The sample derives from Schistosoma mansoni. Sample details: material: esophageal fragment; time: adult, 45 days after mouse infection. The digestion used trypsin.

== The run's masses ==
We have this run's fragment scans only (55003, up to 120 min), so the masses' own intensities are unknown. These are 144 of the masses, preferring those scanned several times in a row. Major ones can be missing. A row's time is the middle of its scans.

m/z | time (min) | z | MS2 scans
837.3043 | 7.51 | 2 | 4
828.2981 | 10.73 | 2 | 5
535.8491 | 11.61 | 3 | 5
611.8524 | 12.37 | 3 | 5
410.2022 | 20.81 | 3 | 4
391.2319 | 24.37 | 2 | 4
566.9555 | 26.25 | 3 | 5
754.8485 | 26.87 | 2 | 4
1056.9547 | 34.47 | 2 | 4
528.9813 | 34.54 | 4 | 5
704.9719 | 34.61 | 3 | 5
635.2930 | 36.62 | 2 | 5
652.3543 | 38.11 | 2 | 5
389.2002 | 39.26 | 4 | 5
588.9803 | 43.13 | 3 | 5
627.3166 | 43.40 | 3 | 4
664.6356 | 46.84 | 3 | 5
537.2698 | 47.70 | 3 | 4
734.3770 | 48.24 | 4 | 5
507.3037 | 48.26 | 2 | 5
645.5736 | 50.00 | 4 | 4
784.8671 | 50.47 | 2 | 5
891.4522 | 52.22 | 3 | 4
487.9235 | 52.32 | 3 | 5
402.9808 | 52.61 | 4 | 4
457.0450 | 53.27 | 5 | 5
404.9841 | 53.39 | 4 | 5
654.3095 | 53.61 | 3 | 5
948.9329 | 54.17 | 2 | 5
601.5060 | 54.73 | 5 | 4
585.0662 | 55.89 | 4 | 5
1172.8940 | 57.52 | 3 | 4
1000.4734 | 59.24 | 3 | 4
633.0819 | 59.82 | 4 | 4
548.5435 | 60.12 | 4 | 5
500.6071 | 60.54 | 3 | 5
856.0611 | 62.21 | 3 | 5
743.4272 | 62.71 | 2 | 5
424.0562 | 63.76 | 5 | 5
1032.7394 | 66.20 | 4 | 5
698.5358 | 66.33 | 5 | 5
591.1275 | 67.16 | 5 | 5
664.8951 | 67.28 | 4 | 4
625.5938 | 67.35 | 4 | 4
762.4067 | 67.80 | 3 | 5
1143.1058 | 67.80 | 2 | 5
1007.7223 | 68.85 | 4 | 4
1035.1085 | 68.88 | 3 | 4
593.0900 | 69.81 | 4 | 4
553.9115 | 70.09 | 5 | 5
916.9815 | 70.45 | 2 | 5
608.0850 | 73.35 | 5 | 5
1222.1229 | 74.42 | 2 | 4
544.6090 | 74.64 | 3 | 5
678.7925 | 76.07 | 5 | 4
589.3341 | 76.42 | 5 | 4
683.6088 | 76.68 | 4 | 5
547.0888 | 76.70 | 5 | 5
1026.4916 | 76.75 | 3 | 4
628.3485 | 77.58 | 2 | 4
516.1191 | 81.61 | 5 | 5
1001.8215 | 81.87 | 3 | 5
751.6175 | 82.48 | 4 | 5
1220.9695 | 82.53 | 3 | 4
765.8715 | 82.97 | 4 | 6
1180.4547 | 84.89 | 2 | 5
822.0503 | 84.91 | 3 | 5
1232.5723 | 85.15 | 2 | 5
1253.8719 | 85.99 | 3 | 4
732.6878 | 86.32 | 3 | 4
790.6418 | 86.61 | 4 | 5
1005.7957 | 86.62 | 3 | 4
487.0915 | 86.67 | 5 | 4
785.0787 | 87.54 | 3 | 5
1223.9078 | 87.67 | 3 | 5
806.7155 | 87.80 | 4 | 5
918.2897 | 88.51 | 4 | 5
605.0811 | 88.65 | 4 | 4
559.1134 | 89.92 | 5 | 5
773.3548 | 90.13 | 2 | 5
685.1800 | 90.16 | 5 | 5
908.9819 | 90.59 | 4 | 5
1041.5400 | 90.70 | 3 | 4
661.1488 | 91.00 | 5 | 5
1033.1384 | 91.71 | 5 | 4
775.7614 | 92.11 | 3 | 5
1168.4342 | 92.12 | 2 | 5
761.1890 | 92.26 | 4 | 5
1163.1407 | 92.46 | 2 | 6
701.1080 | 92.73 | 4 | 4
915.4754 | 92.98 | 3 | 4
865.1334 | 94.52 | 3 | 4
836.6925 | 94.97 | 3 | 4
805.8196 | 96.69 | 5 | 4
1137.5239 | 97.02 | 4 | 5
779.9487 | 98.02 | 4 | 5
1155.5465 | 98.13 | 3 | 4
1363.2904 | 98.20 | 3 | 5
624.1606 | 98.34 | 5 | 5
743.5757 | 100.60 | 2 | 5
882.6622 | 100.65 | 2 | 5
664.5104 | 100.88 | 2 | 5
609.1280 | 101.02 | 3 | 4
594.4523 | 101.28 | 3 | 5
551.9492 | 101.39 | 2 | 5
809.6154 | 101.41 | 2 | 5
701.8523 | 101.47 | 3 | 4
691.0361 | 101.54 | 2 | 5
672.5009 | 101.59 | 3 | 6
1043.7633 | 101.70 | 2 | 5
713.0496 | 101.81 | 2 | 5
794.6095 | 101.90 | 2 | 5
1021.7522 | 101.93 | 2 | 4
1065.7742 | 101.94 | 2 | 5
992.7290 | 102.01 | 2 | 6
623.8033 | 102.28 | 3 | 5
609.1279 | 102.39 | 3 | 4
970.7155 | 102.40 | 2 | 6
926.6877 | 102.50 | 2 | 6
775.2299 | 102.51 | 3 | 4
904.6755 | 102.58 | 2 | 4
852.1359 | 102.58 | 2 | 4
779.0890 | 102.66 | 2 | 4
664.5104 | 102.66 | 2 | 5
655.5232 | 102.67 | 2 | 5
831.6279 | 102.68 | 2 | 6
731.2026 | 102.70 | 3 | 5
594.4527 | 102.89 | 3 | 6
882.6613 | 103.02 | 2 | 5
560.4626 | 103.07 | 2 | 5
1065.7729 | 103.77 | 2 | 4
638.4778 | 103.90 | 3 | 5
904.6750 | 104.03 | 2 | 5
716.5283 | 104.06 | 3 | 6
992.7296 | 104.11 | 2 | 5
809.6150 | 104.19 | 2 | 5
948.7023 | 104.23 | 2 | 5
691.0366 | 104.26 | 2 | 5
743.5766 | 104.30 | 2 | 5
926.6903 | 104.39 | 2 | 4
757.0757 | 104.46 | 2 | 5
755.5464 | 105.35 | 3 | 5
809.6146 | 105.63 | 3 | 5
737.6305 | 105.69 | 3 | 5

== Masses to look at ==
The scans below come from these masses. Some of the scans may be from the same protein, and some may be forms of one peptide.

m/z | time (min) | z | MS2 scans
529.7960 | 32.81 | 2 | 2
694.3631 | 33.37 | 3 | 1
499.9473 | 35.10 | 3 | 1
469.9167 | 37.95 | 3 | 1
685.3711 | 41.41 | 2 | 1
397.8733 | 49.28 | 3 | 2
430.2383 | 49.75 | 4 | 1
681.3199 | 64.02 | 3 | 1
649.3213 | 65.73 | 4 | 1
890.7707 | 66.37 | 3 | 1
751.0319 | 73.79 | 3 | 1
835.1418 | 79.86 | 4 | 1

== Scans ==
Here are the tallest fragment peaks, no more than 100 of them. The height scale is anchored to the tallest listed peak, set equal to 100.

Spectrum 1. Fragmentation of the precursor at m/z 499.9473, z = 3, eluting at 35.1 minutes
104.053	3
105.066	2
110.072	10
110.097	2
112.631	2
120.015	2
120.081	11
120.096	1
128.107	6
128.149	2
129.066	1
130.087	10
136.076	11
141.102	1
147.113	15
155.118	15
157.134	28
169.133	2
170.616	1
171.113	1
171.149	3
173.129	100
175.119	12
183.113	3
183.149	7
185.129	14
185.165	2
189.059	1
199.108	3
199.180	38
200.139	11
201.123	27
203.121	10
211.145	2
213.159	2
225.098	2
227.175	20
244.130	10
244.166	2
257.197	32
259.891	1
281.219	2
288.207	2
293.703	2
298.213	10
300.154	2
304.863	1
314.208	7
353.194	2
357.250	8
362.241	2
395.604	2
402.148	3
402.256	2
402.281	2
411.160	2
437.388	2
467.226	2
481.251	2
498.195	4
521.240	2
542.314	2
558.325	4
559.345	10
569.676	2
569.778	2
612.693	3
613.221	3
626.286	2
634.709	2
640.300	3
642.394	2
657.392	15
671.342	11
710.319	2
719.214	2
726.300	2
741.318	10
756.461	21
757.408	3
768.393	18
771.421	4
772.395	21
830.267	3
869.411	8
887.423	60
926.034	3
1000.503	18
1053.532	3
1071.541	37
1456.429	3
Suggested sequence: SILIAIDGSEHSKK (high, 99%)
From: Smp_200240 (G4V5S1)
Fragment matches: 110.072 = imm H | 130.087 = y(1)-NH3 | 147.113 = y(1) | 157.134 = internal-IA-CO | 173.129 = a(2) | 183.113 = b(2)-H2O | 185.129 = internal-IA | 199.180 = internal-IL-CO | 201.123 = b(2) | 225.098 = internal-HS | 227.175 = internal-IL | 257.197 = y(2)-H2O | 298.213 = internal-LIA | 300.154 = internal-AID | 314.208 = b(3) | 353.194 = internal-HSK | 362.241 = y(3) | 411.160 = internal-GSEH | 772.395 = y(7) | 869.411 = y(8)-H2O | 887.423 = y(8) | 1000.503 = y(9) | 1053.532 = y(10)-H2O | 1071.541 = y(10)

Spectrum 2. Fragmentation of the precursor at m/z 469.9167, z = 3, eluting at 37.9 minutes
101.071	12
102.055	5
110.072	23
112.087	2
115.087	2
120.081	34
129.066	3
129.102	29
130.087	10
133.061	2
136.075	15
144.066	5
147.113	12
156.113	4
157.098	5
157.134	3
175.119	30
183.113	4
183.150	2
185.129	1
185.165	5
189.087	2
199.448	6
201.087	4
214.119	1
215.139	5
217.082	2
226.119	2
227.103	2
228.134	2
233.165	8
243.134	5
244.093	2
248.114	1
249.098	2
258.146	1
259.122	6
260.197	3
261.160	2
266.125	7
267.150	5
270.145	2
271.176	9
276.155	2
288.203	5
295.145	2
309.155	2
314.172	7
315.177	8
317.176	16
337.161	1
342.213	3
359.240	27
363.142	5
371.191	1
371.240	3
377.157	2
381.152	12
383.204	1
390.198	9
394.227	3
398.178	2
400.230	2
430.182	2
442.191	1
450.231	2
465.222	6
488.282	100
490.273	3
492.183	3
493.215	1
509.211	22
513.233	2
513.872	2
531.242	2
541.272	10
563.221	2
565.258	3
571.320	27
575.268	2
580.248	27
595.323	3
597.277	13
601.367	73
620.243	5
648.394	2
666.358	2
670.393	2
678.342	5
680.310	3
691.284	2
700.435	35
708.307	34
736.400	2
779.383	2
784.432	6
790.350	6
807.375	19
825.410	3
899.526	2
Suggested sequence: DQHQAQVIEALR (high, 99%)
From: 60S ribosomal protein L10, putative (G4M0K4)
Fragment matches: 101.071 = imm Q | 102.055 = imm E | 110.072 = imm H | 112.087 = imm R-NH3 | 157.134 = internal-AL-CO | 175.119 = y(1) | 185.129 = internal-AL | 201.087 = internal-EA | 215.139 = internal-IE-CO | 228.134 = internal-QV | 243.134 = internal-IE | 244.093 = b(2) | 266.125 = internal-QH | 271.176 = y(2)-NH3 | 288.203 = y(2) | 314.172 = internal-IEA | 337.161 = internal-HQA | 342.213 = y(3)-NH3 | 359.240 = y(3) | 363.142 = b(3)-H2O | 381.152 = b(3) | 465.222 = internal-QHQA | 488.282 = y(4) | 492.183 = b(4)-NH3 | 509.211 = b(4) | 563.221 = b(5)-NH3 | 580.248 = b(5) | 601.367 = y(5) | 680.310 = a(6) | 691.284 = b(6)-NH3 | 700.435 = y(6) | 708.307 = b(6) | 779.383 = a(7) | 790.350 = b(7)-NH3 | 807.375 = b(7) | 899.526 = y(8)

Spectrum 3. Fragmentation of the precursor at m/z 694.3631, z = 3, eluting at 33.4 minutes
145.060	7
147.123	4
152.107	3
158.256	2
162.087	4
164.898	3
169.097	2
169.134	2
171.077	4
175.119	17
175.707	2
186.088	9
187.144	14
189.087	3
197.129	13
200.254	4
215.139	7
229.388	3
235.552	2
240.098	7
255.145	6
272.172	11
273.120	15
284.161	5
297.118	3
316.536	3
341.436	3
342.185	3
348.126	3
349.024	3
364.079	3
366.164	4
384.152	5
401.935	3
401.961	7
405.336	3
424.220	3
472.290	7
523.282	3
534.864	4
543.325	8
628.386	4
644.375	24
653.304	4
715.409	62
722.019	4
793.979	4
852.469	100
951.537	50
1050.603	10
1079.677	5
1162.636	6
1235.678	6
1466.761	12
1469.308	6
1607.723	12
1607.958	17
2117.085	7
Suggested sequence: ITSGQQSGSGQVVHATASLPR (high, 99%)
From: Protein phosphatase 1 regulatory inhibitor subunit 16a, putative (A0A3Q0KGC6)
Fragment matches: 145.060 = internal-SG | 171.077 = internal-TS-H2O | 175.119 = y(1) | 186.088 = internal-GQ | 187.144 = a(2) | 189.087 = internal-TS | 197.129 = b(2)-H2O | 215.139 = b(2) | 255.145 = y(2)-NH3 | 272.172 = y(2) | 273.120 = internal-SGQ | 284.161 = b(3)-H2O | 472.290 = y(4) | 543.325 = y(5) | 644.375 = y(6) | 715.409 = y(7) | 852.469 = y(8) | 951.537 = y(9) | 1050.603 = y(10) | 1235.678 = y(12) | 1466.761 = y(15)

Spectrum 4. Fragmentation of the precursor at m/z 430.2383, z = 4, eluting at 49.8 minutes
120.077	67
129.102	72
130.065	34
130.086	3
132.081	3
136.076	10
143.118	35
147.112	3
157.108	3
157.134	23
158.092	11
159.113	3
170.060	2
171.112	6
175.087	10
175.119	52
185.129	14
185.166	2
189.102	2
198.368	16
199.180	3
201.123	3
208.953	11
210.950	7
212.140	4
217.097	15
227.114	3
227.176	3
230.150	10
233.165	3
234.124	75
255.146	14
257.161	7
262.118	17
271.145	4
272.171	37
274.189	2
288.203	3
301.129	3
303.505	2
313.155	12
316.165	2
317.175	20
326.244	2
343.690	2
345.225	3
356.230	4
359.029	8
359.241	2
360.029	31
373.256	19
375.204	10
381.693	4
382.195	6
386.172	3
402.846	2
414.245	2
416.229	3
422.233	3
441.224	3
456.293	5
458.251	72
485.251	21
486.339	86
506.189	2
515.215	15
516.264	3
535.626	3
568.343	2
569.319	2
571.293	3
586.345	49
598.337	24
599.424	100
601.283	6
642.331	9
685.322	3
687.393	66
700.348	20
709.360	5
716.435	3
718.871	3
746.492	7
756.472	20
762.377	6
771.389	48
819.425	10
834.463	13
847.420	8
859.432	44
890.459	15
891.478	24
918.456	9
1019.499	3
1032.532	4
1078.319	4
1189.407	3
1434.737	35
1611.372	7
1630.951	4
Suggested sequence: IAVSRNWGFTKWPR (high, 99%)
From: 60S ribosomal protein L10, putative (G4M0K4)
Fragment matches: 157.108 = y(1)-H2O | 157.134 = a(2) | 158.092 = y(1)-NH3 | 175.119 = y(1) | 185.129 = b(2) | 255.146 = y(2)-NH3 | 272.171 = y(2) | 414.245 = internal-AVSR | 416.229 = internal-TKW | 441.224 = y(3)-NH3 | 458.251 = y(3) | 569.319 = y(4)-NH3 | 586.345 = y(4) | 687.393 = y(5) | 709.360 = y(11)-NH3++ | 834.463 = y(6) | 891.478 = y(7) | 1434.737 = y(11)

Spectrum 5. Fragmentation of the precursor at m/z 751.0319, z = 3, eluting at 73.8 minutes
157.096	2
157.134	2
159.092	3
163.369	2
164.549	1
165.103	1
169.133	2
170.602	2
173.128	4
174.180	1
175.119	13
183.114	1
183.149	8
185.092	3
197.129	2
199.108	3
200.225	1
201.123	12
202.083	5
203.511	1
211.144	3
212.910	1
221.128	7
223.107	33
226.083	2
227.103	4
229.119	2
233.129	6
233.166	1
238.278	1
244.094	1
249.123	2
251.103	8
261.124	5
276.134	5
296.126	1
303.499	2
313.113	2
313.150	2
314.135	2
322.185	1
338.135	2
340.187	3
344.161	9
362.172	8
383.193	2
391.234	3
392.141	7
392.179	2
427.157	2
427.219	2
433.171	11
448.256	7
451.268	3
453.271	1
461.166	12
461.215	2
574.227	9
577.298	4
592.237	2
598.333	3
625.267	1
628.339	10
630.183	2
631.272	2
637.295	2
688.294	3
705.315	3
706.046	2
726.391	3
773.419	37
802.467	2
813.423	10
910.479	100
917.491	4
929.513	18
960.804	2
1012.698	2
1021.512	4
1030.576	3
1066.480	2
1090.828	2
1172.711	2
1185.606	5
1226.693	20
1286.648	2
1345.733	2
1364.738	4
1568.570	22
Suggested sequence: ENSNFLPYTFQPSQFYLR (high, 99%)
From: 2-phosphoxylose phosphatase 1 (A0A3Q0KN94)
Fragment matches: 175.119 = y(1) | 226.083 = b(2)-H2O | 244.094 = b(2) | 313.113 = b(3)-H2O | 313.150 = internal-QPS | 344.161 = internal-PYT-H2O | 362.172 = internal-PYT | 427.157 = b(4)-H2O | 451.268 = y(3) | 574.227 = b(5)-H2O | 592.237 = b(5) | 598.333 = y(4) | 637.295 = internal-PYTFQ | 688.294 = b(6)-NH3 | 705.315 = b(6) | 726.391 = y(5) | 813.423 = y(6) | 910.479 = y(7) | 1021.512 = y(8)-NH3 | 1066.480 = b(9) | 1185.606 = y(9) | 1286.648 = y(10)
Likely also present: SYSPELIVHPVLDGILAEATK (3+, m/z 751.41): 251.103 = b(2) | 338.135 = b(3) | 802.467 = y(8) | 917.491 = y(9) | 1030.576 = y(10) | 1226.693 = y(12)

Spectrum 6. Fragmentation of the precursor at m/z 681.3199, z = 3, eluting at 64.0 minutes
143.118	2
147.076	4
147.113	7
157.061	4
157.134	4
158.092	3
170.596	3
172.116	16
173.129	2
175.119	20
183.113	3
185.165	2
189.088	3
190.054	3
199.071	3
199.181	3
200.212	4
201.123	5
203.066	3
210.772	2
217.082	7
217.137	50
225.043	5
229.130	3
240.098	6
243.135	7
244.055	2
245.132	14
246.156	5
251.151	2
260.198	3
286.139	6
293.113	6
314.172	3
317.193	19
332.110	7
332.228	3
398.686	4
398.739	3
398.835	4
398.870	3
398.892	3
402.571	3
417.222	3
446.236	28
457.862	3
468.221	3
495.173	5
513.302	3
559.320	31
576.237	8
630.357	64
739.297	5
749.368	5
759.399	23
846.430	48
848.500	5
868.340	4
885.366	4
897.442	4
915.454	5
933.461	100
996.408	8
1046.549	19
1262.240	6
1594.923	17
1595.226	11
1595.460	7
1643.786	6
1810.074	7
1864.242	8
Suggested sequence: MISDEYEQLSSEALEAAR (high, 99%)
From: 60S ribosomal protein L10, putative (G4M0K4)
Fragment matches: 158.092 = y(1)-NH3 | 173.129 = internal-IS-CO | 175.119 = y(1) | 183.113 = internal-IS-H2O | 189.088 = internal-SE-CO | 199.071 = internal-SE-H2O | 201.123 = internal-IS | 203.066 = internal-SD | 217.082 = internal-SE | 217.137 = a(2) | 229.130 = y(2)-NH3 | 243.135 = internal-LE | 245.132 = b(2) | 246.156 = y(2) | 293.113 = internal-EY | 314.172 = internal-EAL | 317.193 = y(3) | 332.110 = internal-SDE | 446.236 = y(4) | 495.173 = internal-SDEY | 559.320 = y(5) | 576.237 = b(5) | 630.357 = y(6) | 739.297 = b(6) | 759.399 = y(7) | 846.430 = y(8) | 868.340 = b(7) | 915.454 = y(9)-H2O | 933.461 = y(9) | 996.408 = b(8) | 1046.549 = y(10)

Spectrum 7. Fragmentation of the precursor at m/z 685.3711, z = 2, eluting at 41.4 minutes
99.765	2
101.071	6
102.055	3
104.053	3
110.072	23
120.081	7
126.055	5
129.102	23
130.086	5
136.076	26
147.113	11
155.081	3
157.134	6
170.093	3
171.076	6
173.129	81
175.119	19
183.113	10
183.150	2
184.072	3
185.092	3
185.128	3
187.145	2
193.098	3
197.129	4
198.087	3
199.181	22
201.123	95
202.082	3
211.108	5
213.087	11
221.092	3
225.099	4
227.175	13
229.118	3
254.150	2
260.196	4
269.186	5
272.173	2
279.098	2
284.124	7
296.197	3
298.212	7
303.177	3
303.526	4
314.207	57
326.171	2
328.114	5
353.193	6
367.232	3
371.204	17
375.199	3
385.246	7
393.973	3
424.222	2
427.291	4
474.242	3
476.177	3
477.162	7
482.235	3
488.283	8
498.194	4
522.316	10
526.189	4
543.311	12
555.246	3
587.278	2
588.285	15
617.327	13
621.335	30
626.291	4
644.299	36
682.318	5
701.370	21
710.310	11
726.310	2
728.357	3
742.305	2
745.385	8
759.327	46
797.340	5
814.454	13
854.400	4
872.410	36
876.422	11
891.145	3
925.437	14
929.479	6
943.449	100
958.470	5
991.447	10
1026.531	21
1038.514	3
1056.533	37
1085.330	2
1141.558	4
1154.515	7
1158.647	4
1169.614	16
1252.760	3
Compared with scan 1, this peptide measures about 128.09 Da lighter. Recurring here: that scan's b(2), b(3) and y(1). Moved by the same mass: that scan's y(7) to 644.299 (y(6) here), y(8) to 759.327 (y(7) here), y(9) to 872.410 (y(8) here), y(10) to 943.449 (y(9) here).
Suggested sequence: SILIAIDGSEHSK (high, 99%)
From: Smp_200240 (G4V5S1)
Fragment matches: 102.055 = imm E | 110.072 = imm H | 129.102 = y(1)-H2O | 130.086 = y(1)-NH3 | 147.113 = y(1) | 157.134 = internal-IA-CO | 173.129 = a(2) | 183.113 = b(2)-H2O | 185.128 = internal-IA | 199.181 = internal-IL-CO | 201.123 = b(2) | 225.099 = internal-HS | 227.175 = internal-IL | 229.118 = internal-ID | 296.197 = b(3)-H2O | 298.212 = internal-LIA | 314.207 = b(3) | 353.193 = y(3)-H2O | 371.204 = y(3) | 427.291 = b(4) | 482.235 = y(4)-H2O | 587.278 = y(5) | 626.291 = y(6)-H2O | 644.299 = y(6) | 742.305 = y(7)-NH3 | 759.327 = y(7) | 854.400 = y(8)-H2O | 872.410 = y(8) | 925.437 = y(9)-H2O | 943.449 = y(9) | 1038.514 = y(10)-H2O | 1056.533 = y(10) | 1169.614 = y(11)
Likely also present: QSYDMQELAER (2+, m/z 685.31): 175.119 = y(1) | 375.199 = y(3) | 488.283 = y(4) | 617.327 = y(5) | 745.385 = y(6) | 876.422 = y(7) | 991.447 = y(8) | 1154.515 = y(9)

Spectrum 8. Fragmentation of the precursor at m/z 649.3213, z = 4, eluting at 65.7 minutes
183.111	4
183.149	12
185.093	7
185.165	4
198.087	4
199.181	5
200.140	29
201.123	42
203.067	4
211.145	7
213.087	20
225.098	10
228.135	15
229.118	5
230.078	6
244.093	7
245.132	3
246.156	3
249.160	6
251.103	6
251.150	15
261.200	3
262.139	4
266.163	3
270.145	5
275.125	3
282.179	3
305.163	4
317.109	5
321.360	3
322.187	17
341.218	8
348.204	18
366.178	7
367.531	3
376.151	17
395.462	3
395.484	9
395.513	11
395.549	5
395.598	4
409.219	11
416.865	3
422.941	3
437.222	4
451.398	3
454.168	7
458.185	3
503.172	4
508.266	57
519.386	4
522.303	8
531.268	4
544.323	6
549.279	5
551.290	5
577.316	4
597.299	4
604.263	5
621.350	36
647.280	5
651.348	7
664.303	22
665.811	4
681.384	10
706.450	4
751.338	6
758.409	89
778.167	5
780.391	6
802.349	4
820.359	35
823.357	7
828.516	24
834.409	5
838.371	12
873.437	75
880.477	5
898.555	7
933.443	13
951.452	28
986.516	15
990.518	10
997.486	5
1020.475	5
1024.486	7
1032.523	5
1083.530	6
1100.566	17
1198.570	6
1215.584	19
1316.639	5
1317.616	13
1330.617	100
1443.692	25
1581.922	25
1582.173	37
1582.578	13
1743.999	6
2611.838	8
Suggested sequence: SIPLHSNDSSLIDDNLDHLWFR (high, 99%)
From: 2-phosphoxylose phosphatase 1 (A0A3Q0KN94)
Fragment matches: 183.111 = b(2)-H2O | 183.149 = internal-IP-CO | 200.140 = internal-NL-CO | 201.123 = b(2) | 203.067 = internal-DS | 211.145 = internal-IP | 225.098 = internal-HS | 228.135 = internal-NL | 229.118 = internal-ID | 230.078 = internal-ND | 251.150 = internal-LH | 305.163 = y(2)-NH3 | 317.109 = internal-SND | 322.187 = y(2) | 348.204 = internal-PLH | 366.178 = internal-LDH | 437.222 = y(6)++ | 454.168 = internal-HSND | 458.185 = internal-IDDN | 508.266 = y(3) | 549.279 = internal-PLHSN | 621.350 = y(4) | 664.303 = internal-PLHSND | 665.811 = y(10)++ | 758.409 = y(5) | 873.437 = y(6) | 933.443 = b(9)-H2O | 951.452 = b(9) | 986.516 = y(7) | 1020.475 = b(10)-H2O | 1083.530 = y(8)-NH3 | 1100.566 = y(8) | 1198.570 = y(9)-NH3 | 1215.584 = y(9) | 1330.617 = y(10) | 1443.692 = y(11)

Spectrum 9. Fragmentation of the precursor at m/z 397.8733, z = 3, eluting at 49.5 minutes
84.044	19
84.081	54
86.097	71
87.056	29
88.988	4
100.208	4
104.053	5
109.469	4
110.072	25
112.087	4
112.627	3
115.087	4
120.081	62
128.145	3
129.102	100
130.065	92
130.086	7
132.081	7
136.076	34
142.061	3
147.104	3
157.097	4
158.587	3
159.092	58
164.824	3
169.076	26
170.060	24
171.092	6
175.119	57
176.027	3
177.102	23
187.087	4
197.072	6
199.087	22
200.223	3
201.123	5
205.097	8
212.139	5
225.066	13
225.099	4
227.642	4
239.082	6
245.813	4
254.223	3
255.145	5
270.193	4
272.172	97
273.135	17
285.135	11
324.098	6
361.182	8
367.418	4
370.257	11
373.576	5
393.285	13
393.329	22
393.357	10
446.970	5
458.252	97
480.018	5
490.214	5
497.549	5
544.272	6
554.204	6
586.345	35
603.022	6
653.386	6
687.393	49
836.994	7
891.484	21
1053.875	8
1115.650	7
Compared with scan 4, this peptide measures about 526.33 Da lighter. The peaks in common include that scan's y(1), y(2), y(3), y(4), y(5) and y(7).
Suggested sequence: NWGFTKWPR (high, 98%)
From: 60S ribosomal protein L10, putative (G4M0K4)
Fragment matches: 84.081 = imm K-NH3 | 87.056 = a(1) | 112.087 = imm R-NH3 | 120.081 = imm F | 159.092 = imm W | 175.119 = y(1) | 177.102 = internal-GF-CO | 205.097 = internal-GF | 255.145 = y(2)-NH3 | 272.172 = y(2) | 273.135 = a(2) | 458.252 = y(3) | 586.345 = y(4) | 687.393 = y(5) | 891.484 = y(7)

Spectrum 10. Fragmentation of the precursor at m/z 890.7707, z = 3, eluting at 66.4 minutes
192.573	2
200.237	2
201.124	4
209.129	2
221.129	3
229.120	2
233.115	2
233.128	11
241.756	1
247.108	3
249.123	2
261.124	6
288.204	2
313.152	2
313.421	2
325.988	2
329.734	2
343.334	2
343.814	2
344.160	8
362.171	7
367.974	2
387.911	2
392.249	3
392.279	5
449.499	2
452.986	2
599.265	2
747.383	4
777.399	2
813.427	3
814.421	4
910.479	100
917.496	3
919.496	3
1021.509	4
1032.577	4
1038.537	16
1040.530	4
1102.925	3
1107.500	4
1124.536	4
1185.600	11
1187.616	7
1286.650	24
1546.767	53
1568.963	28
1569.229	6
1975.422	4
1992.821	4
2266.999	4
Relative to scan 5, this peptide measures about 419.22 Da heavier. Shared peaks include that scan's y(6), y(7), y(9) and y(10). Shifted by that mass: scan 5's b(6) to 1124.536 (b(9) here).
Suggested sequence: QYKENSNFLPYTFQPSQFYLR (fairly high, 90%)
From: 2-phosphoxylose phosphatase 1 (A0A3Q0KN94)
Fragment matches: 221.129 = internal-TF-CO | 233.128 = internal-PY-CO | 249.123 = internal-TF | 261.124 = internal-PY | 288.204 = y(2) | 313.152 = internal-QPS | 344.160 = internal-PYT-H2O | 362.171 = internal-PYT | 813.427 = y(6) | 910.479 = y(7) | 1021.509 = y(8)-NH3 | 1038.537 = y(8) | 1107.500 = b(9)-NH3 | 1124.536 = b(9) | 1185.600 = y(9) | 1286.650 = y(10) | 1546.767 = y(12)

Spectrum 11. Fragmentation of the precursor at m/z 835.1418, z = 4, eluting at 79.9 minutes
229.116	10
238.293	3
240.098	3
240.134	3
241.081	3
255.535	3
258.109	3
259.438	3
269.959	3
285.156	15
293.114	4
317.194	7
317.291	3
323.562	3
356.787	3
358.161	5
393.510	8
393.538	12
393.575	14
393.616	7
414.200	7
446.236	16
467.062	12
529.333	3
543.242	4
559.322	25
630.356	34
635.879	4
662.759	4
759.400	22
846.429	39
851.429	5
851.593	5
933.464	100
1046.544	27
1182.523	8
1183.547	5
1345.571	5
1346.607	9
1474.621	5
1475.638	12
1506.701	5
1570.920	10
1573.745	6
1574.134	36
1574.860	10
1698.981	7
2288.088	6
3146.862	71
Against scan 6, the neutral mass is about 1295.60 Da heavier. Recurring here: scan 6's y(3), y(4), y(5), y(6), y(7), y(8), y(9) and y(10).
Suggested sequence: ANVEEFPLC(+57.02)VHMISDEYEQLSSEALEAAR (fairly high, 90%)
From: 60S ribosomal protein L10, putative (G4M0K4)
Fragment matches: 240.098 = internal-EQ-H2O | 258.109 = internal-EQ | 285.156 = b(3) | 293.114 = internal-EY | 317.194 = y(3) | 358.161 = internal-VEE | 414.200 = b(4) | 446.236 = y(4) | 543.242 = b(5) | 559.322 = y(5) | 630.356 = y(6) | 759.400 = y(7) | 846.429 = y(8) | 933.464 = y(9) | 1046.544 = y(10)

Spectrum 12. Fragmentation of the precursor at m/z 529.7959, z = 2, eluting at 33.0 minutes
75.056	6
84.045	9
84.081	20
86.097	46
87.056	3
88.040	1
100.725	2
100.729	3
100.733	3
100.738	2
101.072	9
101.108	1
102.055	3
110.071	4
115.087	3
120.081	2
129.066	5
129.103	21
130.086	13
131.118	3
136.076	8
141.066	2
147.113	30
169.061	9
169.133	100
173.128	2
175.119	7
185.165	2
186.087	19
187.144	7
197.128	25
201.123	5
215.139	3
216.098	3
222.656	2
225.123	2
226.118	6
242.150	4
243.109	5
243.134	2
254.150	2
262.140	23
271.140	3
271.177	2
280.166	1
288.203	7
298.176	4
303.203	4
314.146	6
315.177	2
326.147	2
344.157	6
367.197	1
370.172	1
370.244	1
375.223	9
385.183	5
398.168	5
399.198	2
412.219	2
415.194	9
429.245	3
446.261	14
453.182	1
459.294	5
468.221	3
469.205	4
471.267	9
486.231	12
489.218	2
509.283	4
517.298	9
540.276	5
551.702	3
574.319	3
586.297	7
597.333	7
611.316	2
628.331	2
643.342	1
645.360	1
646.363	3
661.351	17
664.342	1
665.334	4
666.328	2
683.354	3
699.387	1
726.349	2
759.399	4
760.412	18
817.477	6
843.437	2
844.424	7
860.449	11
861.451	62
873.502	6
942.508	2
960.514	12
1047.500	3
Suggested sequence: GQLVSDGVGVK (high, 99%)
From: 60S ribosomal protein L10, putative (G4M0K4)
Fragment matches: 84.045 = imm Q-NH3 | 84.081 = imm K-NH3 | 86.097 = imm L/I | 88.040 = imm D | 101.072 = imm Q | 101.108 = imm K | 129.103 = y(1)-H2O | 130.086 = y(1)-NH3 | 147.113 = y(1) | 169.061 = b(2)-NH3 | 186.087 = b(2) | 271.177 = a(3) | 303.203 = y(3) | 459.294 = y(5) | 574.319 = y(6) | 643.342 = y(7)-H2O | 661.351 = y(7) | 760.412 = y(8) | 873.502 = y(9)

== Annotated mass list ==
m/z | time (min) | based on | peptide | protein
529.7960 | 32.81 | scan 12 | GQLVSDGVGVK | 60S ribosomal protein L10, putative (G4M0K4)
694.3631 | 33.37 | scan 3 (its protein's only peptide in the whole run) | ITSGQQSGSGQVVHATASLPR | Protein phosphatase 1 regulatory inhibitor subunit 16a, putative (A0A3Q0KGC6) (rests on one peptide)
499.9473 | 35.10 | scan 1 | SILIAIDGSEHSKK | Smp_200240 (G4V5S1)
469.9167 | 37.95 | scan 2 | DQHQAQVIEALR | 60S ribosomal protein L10, putative (G4M0K4)
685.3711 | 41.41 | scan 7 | SILIAIDGSEHSK | Smp_200240 (G4V5S1)
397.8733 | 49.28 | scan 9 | NWGFTKWPR | 60S ribosomal protein L10, putative (G4M0K4)
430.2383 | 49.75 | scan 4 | IAVSRNWGFTKWPR | 60S ribosomal protein L10, putative (G4M0K4)
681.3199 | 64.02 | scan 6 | MISDEYEQLSSEALEAAR | 60S ribosomal protein L10, putative (G4M0K4)
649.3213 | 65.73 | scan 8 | SIPLHSNDSSLIDDNLDHLWFR | 2-phosphoxylose phosphatase 1 (A0A3Q0KN94)
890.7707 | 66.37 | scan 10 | QYKENSNFLPYTFQPSQFYLR | 2-phosphoxylose phosphatase 1 (A0A3Q0KN94)
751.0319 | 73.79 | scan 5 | ENSNFLPYTFQPSQFYLR | 2-phosphoxylose phosphatase 1 (A0A3Q0KN94)
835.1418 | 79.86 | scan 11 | ANVEEFPLC(+57.02)VHMISDEYEQLSSEALEAAR | 60S ribosomal protein L10, putative (G4M0K4)

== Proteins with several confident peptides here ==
- Scans 1 and 7: 2 peptides of Smp_200240 (G4V5S1). These scans cover residues 19-32 of its 174 residues.
- Scans 2, 4, 6, 9, 11 and 12: 6 peptides of 60S ribosomal protein L10, putative (G4M0K4). These scans cover residues 41-69, 142-153, 165-178 and 188-198 of its 221 residues.
- Scans 5, 8 and 10: 3 peptides of 2-phosphoxylose phosphatase 1 (A0A3Q0KN94). These scans cover residues 101-121 and 355-376 of its 423 residues.